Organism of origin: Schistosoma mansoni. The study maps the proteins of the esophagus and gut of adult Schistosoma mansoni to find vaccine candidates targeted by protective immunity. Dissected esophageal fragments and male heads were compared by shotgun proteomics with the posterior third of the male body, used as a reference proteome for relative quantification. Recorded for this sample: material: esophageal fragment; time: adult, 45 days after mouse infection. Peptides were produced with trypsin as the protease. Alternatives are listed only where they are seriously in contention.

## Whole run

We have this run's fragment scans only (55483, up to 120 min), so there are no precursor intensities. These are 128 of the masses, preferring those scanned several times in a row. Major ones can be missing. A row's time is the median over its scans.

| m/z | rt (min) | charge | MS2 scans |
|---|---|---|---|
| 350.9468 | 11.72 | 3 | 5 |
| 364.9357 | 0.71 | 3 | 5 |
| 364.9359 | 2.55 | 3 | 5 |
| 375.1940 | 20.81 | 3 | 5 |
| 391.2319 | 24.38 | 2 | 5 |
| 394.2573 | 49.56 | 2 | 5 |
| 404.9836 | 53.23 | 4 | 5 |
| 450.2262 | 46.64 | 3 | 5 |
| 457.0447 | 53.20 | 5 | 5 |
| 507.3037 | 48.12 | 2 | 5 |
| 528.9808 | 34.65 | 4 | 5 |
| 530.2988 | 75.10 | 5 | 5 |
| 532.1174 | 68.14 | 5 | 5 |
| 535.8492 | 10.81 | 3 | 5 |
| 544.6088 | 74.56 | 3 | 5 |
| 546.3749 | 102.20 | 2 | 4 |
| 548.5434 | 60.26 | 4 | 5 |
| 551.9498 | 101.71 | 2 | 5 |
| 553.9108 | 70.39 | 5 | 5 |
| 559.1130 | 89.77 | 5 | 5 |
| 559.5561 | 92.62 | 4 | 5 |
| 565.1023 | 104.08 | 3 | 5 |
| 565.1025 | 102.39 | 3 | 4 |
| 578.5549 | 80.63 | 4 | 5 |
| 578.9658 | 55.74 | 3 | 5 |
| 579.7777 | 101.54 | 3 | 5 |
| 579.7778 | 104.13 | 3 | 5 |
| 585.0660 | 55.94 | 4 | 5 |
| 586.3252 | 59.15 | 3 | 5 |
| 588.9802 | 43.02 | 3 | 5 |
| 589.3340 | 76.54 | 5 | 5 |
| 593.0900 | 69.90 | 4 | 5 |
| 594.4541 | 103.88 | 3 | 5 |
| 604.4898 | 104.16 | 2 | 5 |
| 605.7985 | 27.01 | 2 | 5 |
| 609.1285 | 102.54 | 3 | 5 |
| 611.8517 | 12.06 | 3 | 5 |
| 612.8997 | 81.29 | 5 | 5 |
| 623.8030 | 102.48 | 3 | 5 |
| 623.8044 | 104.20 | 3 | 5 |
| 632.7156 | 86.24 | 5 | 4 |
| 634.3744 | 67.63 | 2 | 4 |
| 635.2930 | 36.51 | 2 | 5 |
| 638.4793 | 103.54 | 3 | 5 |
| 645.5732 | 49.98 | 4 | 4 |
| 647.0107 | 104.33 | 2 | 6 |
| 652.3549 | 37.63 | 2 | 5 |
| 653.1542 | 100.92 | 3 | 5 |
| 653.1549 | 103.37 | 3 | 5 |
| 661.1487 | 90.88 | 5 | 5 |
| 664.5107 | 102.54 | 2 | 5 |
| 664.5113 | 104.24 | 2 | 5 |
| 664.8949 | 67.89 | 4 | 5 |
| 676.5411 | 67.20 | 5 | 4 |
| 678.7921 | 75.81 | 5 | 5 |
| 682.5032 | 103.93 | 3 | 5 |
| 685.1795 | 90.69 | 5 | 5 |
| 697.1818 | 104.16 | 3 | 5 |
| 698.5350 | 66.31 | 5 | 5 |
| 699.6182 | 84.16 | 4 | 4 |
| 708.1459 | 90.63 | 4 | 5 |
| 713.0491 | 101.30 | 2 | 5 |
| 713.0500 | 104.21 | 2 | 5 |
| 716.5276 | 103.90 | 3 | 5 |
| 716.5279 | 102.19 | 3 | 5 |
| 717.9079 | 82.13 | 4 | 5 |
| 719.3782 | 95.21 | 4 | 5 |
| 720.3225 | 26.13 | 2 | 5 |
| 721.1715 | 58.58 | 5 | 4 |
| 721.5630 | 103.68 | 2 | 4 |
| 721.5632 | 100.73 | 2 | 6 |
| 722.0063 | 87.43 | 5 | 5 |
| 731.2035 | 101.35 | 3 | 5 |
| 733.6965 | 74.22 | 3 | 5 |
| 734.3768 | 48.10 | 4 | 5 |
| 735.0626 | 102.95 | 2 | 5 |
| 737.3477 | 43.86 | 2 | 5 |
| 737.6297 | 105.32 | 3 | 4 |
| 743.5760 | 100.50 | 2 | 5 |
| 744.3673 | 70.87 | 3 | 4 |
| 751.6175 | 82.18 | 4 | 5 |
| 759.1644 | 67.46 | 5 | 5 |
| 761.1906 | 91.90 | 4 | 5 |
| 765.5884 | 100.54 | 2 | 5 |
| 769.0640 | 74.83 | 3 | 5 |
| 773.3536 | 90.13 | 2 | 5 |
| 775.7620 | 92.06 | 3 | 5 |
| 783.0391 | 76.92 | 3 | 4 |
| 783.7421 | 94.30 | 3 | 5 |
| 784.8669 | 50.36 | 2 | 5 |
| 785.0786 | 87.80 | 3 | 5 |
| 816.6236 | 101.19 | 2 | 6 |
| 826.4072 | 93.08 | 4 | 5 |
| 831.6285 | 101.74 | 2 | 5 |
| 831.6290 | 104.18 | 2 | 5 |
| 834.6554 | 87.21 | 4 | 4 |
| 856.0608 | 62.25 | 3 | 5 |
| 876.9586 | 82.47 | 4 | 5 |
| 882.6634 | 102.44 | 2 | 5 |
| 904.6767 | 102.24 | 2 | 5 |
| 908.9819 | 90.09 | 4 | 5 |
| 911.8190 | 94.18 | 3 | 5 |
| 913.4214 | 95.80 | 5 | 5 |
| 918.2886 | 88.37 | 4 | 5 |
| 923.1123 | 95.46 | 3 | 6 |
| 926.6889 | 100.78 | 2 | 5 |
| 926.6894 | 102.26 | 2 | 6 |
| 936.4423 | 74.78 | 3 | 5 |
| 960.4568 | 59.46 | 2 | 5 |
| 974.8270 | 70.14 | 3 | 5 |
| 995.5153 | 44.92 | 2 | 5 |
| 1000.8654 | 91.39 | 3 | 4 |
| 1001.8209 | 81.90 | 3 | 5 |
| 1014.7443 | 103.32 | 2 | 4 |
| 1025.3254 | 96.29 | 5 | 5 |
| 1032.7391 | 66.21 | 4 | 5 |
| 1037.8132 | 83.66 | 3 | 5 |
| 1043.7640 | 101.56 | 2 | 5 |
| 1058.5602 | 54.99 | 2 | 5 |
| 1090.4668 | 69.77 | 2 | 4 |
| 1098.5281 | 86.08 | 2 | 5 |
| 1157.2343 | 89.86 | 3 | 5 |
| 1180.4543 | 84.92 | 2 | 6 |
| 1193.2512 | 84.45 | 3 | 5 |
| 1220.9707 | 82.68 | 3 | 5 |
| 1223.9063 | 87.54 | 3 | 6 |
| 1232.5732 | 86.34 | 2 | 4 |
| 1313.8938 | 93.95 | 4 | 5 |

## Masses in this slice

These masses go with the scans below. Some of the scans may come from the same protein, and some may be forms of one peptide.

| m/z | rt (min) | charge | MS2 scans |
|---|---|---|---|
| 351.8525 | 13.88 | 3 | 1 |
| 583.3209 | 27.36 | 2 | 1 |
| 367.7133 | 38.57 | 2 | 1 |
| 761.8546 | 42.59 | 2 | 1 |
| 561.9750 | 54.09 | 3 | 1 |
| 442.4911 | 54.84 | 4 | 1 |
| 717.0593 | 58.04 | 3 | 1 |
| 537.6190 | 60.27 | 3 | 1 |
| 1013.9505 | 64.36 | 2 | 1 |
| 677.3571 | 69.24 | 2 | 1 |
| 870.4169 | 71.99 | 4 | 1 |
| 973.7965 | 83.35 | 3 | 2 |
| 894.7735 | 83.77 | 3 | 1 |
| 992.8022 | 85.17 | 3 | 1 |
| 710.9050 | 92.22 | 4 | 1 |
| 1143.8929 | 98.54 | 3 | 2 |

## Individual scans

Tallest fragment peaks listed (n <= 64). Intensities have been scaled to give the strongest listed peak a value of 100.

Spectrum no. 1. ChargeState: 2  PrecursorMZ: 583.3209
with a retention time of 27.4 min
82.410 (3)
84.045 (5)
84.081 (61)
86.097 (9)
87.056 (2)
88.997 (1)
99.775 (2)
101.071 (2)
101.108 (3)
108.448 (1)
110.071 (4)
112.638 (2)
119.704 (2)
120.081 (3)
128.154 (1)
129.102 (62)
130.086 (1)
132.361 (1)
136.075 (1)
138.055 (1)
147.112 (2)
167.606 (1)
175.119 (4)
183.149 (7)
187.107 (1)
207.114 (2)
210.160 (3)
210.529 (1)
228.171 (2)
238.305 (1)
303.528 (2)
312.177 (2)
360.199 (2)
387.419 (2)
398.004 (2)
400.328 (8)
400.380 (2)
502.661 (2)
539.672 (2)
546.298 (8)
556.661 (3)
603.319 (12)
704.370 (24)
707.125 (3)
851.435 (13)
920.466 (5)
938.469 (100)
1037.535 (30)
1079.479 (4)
Peak identities: y1 +R (175.119); y4 +AGG (360.199); y6 +SV (546.298); y7 +G (603.319); y8 +T (704.370); y9 +F (851.435); y10 +S (938.469); y11 +V (1037.535); b2 +KV (228.171); y10-H2O (920.466); b2-H2O (210.160); a1 (101.108); int VS (187.107); immonium K-NH3 (84.081); immonium F (120.081)
Match: KVSFTGSVAGGR
Estimated confidence: 99%

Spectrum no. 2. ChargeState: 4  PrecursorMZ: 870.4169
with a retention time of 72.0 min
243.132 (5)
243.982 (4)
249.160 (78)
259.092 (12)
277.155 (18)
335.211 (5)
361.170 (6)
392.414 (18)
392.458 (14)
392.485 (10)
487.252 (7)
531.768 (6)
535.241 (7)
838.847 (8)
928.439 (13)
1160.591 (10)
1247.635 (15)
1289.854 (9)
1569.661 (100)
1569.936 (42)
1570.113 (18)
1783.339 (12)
Peak identities: y9 (1160.591); y10 +S (1247.635); b2 +YL (277.155); b4 +EE (535.241); b15++ (928.439); a2 (249.160)
Match: YLEEEYIKDLLQNM[Oxidation]GDNFSAEEIRQTWK
Estimated confidence: 60%

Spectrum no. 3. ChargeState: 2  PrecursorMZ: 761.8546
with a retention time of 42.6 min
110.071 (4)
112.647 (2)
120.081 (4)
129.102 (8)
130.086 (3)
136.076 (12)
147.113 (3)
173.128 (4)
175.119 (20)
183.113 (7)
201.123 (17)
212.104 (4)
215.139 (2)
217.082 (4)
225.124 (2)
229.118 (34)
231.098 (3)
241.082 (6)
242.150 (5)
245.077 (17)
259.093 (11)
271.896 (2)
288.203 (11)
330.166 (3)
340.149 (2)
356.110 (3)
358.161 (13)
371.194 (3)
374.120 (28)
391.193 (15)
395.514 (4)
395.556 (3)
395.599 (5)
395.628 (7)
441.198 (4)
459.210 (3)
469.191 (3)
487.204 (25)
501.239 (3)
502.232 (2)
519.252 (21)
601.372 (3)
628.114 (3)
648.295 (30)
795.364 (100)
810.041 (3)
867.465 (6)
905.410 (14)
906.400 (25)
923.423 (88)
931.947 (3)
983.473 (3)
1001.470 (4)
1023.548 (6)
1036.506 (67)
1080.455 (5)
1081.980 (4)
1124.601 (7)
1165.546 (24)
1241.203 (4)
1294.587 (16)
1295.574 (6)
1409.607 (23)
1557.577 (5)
Peak identities: y1 +R (175.119); y3 +SE (391.193); y4 +Q (519.252); y5 +E (648.295); y6 +F (795.364); y7 +Q (923.423); y8 +L (1036.506); y9 +E (1165.546); y10 +E (1294.587); y11 +D (1409.607); b2 +ID (229.118); b3 +E (358.161); b4 +E (487.204); y4-H2O (501.239); y7-H2O (905.410); y7-NH3 (906.400); b3-H2O (340.149); b4-H2O (469.191); a2 (201.123); a3 (330.166); a4 (459.210); int SE (217.082); int EE-CO (231.098); int EE-H2O (241.082); int LQ (242.150); int DE (245.077); int EE (259.093); int DEE-H2O (356.110); int ELQ (371.194); int DEE (374.120); immonium F (120.081)
Match: IDEELQFEQSER
Estimated confidence: 99%

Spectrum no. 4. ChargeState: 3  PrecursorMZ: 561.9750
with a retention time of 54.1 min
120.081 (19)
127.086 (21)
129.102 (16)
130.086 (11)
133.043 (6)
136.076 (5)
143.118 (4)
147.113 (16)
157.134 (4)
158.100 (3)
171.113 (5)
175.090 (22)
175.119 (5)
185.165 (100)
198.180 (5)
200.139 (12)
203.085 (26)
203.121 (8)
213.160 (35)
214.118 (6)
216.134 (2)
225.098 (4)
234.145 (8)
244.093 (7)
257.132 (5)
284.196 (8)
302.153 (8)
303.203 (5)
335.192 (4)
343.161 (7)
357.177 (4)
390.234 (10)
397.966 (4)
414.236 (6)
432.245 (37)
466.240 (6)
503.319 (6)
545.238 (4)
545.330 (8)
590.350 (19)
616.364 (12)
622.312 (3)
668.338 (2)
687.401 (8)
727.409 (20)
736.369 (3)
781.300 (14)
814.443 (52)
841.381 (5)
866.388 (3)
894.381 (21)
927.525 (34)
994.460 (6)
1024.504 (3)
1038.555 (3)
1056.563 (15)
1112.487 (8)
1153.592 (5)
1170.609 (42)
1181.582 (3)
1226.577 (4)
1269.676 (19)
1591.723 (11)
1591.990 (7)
Peak identities: y1 +K (147.113); y3 +GV (303.203); y4 +S (390.234); y5 +I (503.319); y6 +S (590.350); y7 +H (727.409); y8 +S (814.443); y9 +L (927.525); y10 +E (1056.563); y11 +N (1170.609); y12 +V (1269.676); b2 +LV (213.160); b3 +A (284.196); y1-H2O (129.102); y1-NH3 (130.086); y10-H2O (1038.555); y11-NH3 (1153.592); a2 (185.165); int VA-CO (143.118); int VA (171.113); int AM-CO (175.090); int AM (203.085); int VN (214.118); int SH (225.098); int NE (244.093); int VAM (302.153); int VNE (343.161); int NEL (357.177)
Match: LVAMVNELSHSISGVK
Estimated confidence: 99%
Further peaks fit a co-eluting peptide: HNHYDNIFALGDC[Carbamidomethyl]AALPTSK [z=4] - y2 (234.145); y3 (335.192); y4 (432.245); y5 (545.330); y6 (616.364); y7 (687.401); b6 (781.300); b7 (894.381); b9 (1112.487)

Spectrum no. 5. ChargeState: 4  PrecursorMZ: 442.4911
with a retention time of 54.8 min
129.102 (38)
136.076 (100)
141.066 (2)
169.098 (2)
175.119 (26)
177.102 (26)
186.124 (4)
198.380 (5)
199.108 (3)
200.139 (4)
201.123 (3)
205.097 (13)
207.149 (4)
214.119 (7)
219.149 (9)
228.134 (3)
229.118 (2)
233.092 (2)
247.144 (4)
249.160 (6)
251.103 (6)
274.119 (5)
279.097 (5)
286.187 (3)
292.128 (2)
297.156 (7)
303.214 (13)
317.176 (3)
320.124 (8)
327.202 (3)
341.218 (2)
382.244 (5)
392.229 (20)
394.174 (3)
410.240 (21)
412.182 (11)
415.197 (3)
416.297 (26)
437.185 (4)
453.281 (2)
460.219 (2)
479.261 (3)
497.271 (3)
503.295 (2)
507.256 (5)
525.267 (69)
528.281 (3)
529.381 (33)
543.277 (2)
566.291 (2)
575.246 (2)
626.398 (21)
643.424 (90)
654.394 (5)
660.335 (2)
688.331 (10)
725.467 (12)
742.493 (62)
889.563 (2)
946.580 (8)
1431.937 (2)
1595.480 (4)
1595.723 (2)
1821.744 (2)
Peak identities: y1 +R (175.119); y2 +K (303.214); y3 +I (416.297); y4 +L (529.381); y5 +N (643.424); y6 +V (742.493); y7 +F (889.563); y8 +G (946.580); b5 (543.277); y2-NH3 (286.187); y3-NH3++ (200.139); y5-NH3 (626.398); y6-NH3 (725.467); b3-H2O (297.156); b4-H2O (410.240); b5-H2O (525.267); b6-H2O (688.331); int GF-CO (177.102); int GK (186.124); int LD-CO (201.123); int GF (205.097); int VN (214.119); int FV-CO (219.149); int NL (228.134); int LD (229.118); int FV (247.144); int DY-CO (251.103); int DY (279.097); int DGF (320.124); int VNL (327.202); int NLI (341.218); immonium Y (136.076)
Match: EGKLDYDGFVNLIKR
Estimated confidence: 99%

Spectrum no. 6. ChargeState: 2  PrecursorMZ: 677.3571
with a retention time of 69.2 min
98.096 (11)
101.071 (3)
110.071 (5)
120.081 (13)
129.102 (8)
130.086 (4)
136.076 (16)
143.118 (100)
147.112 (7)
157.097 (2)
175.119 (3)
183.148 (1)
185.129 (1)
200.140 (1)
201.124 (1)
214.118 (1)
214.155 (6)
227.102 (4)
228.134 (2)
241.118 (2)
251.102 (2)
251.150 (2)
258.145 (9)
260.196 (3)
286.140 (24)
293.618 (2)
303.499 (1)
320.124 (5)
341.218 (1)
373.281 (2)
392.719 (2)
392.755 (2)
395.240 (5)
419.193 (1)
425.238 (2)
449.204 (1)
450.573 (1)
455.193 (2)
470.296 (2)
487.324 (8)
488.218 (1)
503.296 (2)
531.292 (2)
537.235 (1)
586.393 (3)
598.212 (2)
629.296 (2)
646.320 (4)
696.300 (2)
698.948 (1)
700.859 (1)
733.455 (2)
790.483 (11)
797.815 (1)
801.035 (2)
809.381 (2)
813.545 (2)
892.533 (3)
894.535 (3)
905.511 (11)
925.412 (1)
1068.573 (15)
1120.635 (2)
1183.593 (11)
Peak identities: y1 +K (147.112); y2 +I (260.196); y3 +L (373.281); y4 +N (487.324); y5 +V (586.393); y6 +F (733.455); y7 +G (790.483); y8 +D (905.511); y9 +Y (1068.573); y10 +D (1183.593); b2 +[Carbamidomethyl]-LD (286.140); b3 +Y (449.204); y1-H2O (129.102); y1-NH3 (130.086); y4-NH3 (470.296); a1 (143.118); a2 (258.145); int NL-CO (200.140); int VN (214.118); int NL (228.134); int DGF (320.124); int NLI (341.218); int DGFV (419.193); immonium F (120.081); immonium Y (136.076)
Match: [Carbamidomethyl]-LDYDGFVNLIK
Estimated confidence: 85%

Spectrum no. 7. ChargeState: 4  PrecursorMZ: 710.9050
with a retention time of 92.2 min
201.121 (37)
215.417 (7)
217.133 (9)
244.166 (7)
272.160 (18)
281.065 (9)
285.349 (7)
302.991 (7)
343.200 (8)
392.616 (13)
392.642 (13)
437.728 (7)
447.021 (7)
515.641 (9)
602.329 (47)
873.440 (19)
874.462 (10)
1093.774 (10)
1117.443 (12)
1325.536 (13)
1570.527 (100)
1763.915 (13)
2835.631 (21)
Peak identities: y2 +PK (244.166); y5 +PFN (602.329); y8 +VGD (873.440); b2 +SI (201.121); b3 +A (272.160); b4 +A (343.200)
Match: SIAAPFTQKLIESVKQILVGDPFNPK
Estimated confidence: 60%

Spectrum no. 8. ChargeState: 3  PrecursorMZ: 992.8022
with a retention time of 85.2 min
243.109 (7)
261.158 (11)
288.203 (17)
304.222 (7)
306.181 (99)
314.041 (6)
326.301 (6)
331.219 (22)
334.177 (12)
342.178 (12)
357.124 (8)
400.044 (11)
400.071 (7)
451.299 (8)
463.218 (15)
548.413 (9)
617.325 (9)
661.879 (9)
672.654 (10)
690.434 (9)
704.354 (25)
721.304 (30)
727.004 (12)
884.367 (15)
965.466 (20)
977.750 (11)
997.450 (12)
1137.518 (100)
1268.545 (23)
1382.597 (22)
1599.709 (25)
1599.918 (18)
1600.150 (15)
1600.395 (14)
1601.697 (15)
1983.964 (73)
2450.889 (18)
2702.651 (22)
Peak identities: y2 +IR (288.203); y5 +AEE (617.325); y6 +S (704.354); y8 +NF (965.466); y10 +GD (1137.518); y11 +M (1268.545); y12 +N (1382.597); b2 +[Carbamidomethyl]-YL (334.177); b3 +E (463.218); b5 +EE (721.304); b6 +Y (884.367); b7 +I (997.450); a2 (306.181); int QN (243.109)
Match: [Carbamidomethyl]-YLEEEYIKDLLQNMGDNFSAEEIR
Estimated confidence: 75%

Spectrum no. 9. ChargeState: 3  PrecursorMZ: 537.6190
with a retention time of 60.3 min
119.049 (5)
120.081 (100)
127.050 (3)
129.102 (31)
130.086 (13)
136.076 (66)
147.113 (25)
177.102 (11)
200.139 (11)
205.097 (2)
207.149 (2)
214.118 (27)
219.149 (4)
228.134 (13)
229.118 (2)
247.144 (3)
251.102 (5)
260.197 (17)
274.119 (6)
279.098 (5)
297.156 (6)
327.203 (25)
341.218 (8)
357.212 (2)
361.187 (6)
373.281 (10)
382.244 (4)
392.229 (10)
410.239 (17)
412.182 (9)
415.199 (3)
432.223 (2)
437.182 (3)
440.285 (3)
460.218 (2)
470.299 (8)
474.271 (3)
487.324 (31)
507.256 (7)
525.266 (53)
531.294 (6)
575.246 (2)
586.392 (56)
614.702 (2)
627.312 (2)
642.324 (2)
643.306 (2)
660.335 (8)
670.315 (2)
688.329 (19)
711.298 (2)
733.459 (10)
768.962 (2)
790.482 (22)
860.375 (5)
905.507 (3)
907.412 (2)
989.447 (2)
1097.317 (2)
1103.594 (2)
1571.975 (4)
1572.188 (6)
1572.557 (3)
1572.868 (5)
Compared with scan 5, the neutral mass is about 156.10 Da lighter. Moved by the same mass: scan 5's y2 to 147.113 (y1 here), y3 to 260.197 (y2 here), y4 to 373.281 (y3 here), y5 to 487.324 (y4 here), y6 to 586.392 (y5 here).
Peak identities: y1 +K (147.113); y2 +I (260.197); y3 +L (373.281); y4 +N (487.324); y5 +V (586.392); y6 +F (733.459); y7 +G (790.482); y8 +D (905.507); y1-H2O (129.102); y1-NH3 (130.086); y4-NH3 (470.299); b3-H2O (297.156); b4-H2O (410.239); b5-H2O (525.266); b6-H2O (688.329); b8-H2O (860.375); int GF-CO (177.102); int NL-CO (200.139); int GF (205.097); int VN (214.118); int FV-CO (219.149); int NL (228.134); int LD (229.118); int FV (247.144); int DY-CO (251.102); int DY (279.098); int VNL (327.203); int NLI (341.218); int KLD (357.212); int FVN (361.187); int VNLI (440.285); int FVNL (474.271); immonium F (120.081); immonium Y (136.076)
Match: EGKLDYDGFVNLIK
Estimated confidence: 99%

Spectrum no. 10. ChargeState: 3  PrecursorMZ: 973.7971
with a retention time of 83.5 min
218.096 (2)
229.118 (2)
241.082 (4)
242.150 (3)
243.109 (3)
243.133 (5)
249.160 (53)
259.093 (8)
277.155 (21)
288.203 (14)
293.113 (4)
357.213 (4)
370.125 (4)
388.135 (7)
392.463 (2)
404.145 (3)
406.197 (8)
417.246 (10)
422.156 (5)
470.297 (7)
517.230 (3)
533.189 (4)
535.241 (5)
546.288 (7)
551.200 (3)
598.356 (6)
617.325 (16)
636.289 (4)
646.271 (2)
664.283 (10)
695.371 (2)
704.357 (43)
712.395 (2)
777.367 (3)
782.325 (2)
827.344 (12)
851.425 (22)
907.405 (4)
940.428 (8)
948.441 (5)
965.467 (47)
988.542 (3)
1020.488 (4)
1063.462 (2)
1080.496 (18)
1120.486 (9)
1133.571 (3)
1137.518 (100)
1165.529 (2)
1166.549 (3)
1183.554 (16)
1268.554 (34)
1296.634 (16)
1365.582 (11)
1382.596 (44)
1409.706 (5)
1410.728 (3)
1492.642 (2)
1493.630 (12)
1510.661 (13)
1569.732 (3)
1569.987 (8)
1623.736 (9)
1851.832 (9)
Peak identities: y2 +IR (288.203); y3 +E (417.246); y4 +E (546.288); y5 +A (617.325); y6 +S (704.357); y7 +F (851.425); y8 +N (965.467); y9 +D (1080.496); y10 +G (1137.518); y11 +M (1268.554); y12 +N (1382.596); y13 +Q (1510.661); y14 +L (1623.736); b2 +YL (277.155); b3 +E (406.197); b4 +E (535.241); b5 +E (664.283); b6 +Y (827.344); b7 +I (940.428); b9 +KD (1183.554); b10 +L (1296.634); y8-NH3 (948.441); y9-NH3 (1063.462); y10-NH3 (1120.486); y12-NH3 (1365.582); y13-H2O (1492.642); y13-NH3 (1493.630); b4-H2O (517.230); b5-H2O (646.271); a2 (249.160); a5 (636.289); int DL (229.118); int EE-H2O (241.082); int LQ (242.150); int QN (243.109); int LE (243.133); int EE (259.093); int EY (293.113); int IKD (357.213); int EEE-H2O (370.125); int EEE (388.135); int EEY-H2O (404.145); int EEY (422.156); int IKDL (470.297); int EEEY (551.200)
Match: YLEEEYIKDLLQNMGDNFSAEEIR
Estimated confidence: 99%

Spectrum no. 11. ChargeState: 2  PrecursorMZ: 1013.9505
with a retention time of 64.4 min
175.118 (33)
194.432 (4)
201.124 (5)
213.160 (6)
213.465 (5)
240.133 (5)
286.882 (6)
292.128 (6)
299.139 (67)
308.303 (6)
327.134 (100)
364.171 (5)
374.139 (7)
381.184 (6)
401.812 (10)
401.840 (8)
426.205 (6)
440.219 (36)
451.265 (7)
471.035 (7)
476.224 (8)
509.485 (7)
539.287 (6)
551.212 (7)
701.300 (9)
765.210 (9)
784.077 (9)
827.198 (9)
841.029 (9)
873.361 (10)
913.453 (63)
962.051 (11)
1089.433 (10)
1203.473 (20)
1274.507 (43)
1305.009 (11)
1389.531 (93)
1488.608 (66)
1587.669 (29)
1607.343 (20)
Peak identities: y1 +R (175.118); y6 (873.361); y8 +SE (1089.433); y9 +N (1203.473); y10 +A (1274.507); y11 +D (1389.531); y12 +V (1488.608); y13 +V (1587.669); b2 +YY (327.134); b3 +I (440.219); b4 +V (539.287); a2 (299.139); int IV (213.160)
Match: YYIVVDANSEEC[Carbamidomethyl]FFDR
Estimated confidence: 99%

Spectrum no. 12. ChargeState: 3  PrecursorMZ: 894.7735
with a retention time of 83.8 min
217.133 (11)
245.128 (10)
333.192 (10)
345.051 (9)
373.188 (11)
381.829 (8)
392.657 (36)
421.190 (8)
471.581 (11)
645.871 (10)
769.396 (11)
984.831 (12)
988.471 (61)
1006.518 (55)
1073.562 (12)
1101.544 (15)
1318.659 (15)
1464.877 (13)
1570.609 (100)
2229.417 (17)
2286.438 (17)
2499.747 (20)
Peak identities: y2 +WK (333.192); y8 (1006.518); b9 (988.471); b10 +I (1101.544); y6-NH3++ (373.188); a10 (1073.562)
Match: REPFGLC[Carbamidomethyl]AGIGAWNFPFQMAVWK
Estimated confidence: 60%

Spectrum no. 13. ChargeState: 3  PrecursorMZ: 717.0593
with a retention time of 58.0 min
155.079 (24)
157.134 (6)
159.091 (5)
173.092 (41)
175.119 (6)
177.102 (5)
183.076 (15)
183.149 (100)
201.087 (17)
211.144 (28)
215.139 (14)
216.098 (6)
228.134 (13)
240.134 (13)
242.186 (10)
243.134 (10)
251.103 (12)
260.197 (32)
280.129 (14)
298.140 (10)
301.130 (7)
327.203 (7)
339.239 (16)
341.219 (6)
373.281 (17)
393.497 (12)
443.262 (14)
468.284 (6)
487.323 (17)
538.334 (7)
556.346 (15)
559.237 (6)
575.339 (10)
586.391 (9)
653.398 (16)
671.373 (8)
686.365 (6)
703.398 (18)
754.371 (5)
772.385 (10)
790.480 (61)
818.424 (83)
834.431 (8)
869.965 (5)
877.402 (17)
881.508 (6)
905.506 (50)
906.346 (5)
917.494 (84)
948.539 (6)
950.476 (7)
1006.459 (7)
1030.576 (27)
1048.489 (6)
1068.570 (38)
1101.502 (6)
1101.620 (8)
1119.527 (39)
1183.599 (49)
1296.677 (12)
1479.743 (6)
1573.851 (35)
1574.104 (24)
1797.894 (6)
Compared with scan 9, the neutral mass is about 538.32 Da heavier. The peaks in common include scan 9's y2, y3, y4, y5, y7 and y8.
Peak identities: y2 +IK (260.197); y3 +L (373.281); y4 +N (487.323); y5 +V (586.391); y7 +GF (790.480); y8 +D (905.506); y9 +Y (1068.570); y10 +D (1183.599); y11 +L (1296.677); y15++ (869.965); b2 +EA (201.087); b3 +P (298.140); y2-H2O (242.186); b2-H2O (183.076); b3-H2O (280.129); a2 (173.092); int PI-CO (183.149); int PI (211.144); int NL (228.134); int VNL (327.203); int PIK (339.239); int NLI (341.219); int KEGK (443.262); int PIKE (468.284); int PIKEGK (653.398)
Match: EAPIKEGKLDYDGFVNLIK
Estimated confidence: 99%

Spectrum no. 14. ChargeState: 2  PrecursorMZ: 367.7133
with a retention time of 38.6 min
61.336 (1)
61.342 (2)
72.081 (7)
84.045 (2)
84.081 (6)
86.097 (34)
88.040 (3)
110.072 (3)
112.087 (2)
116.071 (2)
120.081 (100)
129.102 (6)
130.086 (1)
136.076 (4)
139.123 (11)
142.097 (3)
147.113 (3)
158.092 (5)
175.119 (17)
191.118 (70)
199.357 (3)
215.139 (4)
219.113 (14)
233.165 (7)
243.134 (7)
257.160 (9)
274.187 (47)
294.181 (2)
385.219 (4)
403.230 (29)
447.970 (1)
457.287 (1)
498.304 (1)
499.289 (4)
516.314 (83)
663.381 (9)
Peak identities: y1 +K (147.113); y5 (516.314); y6 +F (663.381); b2 +AF (219.113); y1-H2O (129.102); y1-NH3 (130.086); y5-NH3 (499.289); a2 (191.118); immonium V (72.081); immonium Q-NH3 (84.045); immonium K-NH3 (84.081); immonium F (120.081)
Match: AFAQAVK
Estimated confidence: 40%

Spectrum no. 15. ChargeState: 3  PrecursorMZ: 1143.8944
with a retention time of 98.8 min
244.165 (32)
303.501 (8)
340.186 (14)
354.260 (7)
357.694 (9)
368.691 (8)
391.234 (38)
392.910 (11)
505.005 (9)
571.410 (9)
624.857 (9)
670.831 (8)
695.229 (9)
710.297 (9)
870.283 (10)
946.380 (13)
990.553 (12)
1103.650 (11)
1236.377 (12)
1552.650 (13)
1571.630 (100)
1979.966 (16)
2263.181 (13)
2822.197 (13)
Peak identities: y2 +PK (244.165); y3 +F (391.234); y9 (990.553); y10 +L (1103.650); int PIE (340.186)
Match: VC[Carbamidomethyl]EDDNESPIEVPIEDDGTVLLATLQSVFPK
Estimated confidence: 60%

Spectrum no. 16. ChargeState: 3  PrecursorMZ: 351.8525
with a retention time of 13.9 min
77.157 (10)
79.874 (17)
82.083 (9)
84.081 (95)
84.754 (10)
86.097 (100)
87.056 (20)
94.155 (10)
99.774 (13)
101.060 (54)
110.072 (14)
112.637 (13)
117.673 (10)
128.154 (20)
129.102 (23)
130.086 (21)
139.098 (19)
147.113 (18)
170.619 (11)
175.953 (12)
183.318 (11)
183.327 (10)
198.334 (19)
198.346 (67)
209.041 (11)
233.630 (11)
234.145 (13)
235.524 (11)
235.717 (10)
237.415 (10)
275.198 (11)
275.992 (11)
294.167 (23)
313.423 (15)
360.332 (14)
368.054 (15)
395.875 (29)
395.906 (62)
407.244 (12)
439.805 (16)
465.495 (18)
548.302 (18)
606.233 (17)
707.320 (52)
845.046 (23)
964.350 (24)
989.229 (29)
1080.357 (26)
Peak identities: y1 +K (147.113); y2 +S (234.145); y5 +SNL (548.302); b2 +RH (294.167); b6 (707.320); y1-H2O (129.102); y1-NH3 (130.086); immonium K-NH3 (84.081); immonium L/I (86.097); immonium N (87.056); immonium H (110.072)
Match: RHPDSNLSK
Estimated confidence: 99%

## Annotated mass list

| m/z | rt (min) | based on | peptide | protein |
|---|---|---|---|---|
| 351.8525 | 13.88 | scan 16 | RHPDSNLSK | Tar DNA-binding protein, putative (G4LY23) |
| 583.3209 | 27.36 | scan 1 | KVSFTGSVAGGR | Aldedh domain-containing protein (G4VAZ9) |
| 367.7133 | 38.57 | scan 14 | AFAQAVK (only a guess) | Putative mitochondria associated granulocyte macrophage csf signaling molecule (G4VF32), if the peptide is right |
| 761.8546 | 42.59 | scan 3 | IDEELQFEQSER | Putative mitochondria associated granulocyte macrophage csf signaling molecule (G4VF32) |
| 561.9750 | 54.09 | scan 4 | LVAMVNELSHSISGVK | Putative copii-coated vesicle membrane protein P24 (G4VE02) |
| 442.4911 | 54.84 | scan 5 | EGKLDYDGFVNLIKR | Myosin regulatory light chain, putative (G4LUD9) |
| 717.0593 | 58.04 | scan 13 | EAPIKEGKLDYDGFVNLIK | Myosin regulatory light chain, putative (G4LUD9) |
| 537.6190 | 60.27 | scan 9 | EGKLDYDGFVNLIK | Myosin regulatory light chain, putative (G4LUD9) |
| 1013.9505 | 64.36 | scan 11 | YYIVVDANSEEC[Carbamidomethyl]FFDR | Putative copii-coated vesicle membrane protein P24 (G4VE02) |
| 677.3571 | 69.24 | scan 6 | [Carbamidomethyl]-LDYDGFVNLIK | Myosin regulatory light chain, putative (G4LUD9) |
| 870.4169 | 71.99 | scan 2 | YLEEEYIKDLLQNM[Oxidation]GDNFSAEEIRQTWK (uncertain) | Myosin regulatory light chain, putative (G4LUD9), if the peptide is right |
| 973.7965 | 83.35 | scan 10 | YLEEEYIKDLLQNMGDNFSAEEIR | Myosin regulatory light chain, putative (G4LUD9) |
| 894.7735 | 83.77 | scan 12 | REPFGLC[Carbamidomethyl]AGIGAWNFPFQMAVWK (uncertain) | Aldedh domain-containing protein (G4VAZ9), if the peptide is right |
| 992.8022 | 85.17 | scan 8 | [Carbamidomethyl]-YLEEEYIKDLLQNMGDNFSAEEIR (uncertain) | Myosin regulatory light chain, putative (G4LUD9), if the peptide is right |
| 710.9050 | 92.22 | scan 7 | SIAAPFTQKLIESVKQILVGDPFNPK (uncertain) | Aldedh domain-containing protein (G4VAZ9), if the peptide is right |
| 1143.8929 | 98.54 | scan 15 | VC[Carbamidomethyl]EDDNESPIEVPIEDDGTVLLATLQSVFPK (uncertain) | Tar DNA-binding protein, putative (G4LY23), if the peptide is right |

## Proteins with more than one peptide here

- Scans 4 and 11: 2 peptides of Putative copii-coated vesicle membrane protein P24 (G4VE02). These scans cover residues 18-33 and 127-142 of its 198 residues.
- Scans 5, 6, 9, 10 and 13: 5 peptides of Myosin regulatory light chain, putative (G4LUD9). These scans cover residues 148-171 and 176-195 of its 200 residues. Scans 2 and 8 may belong here too.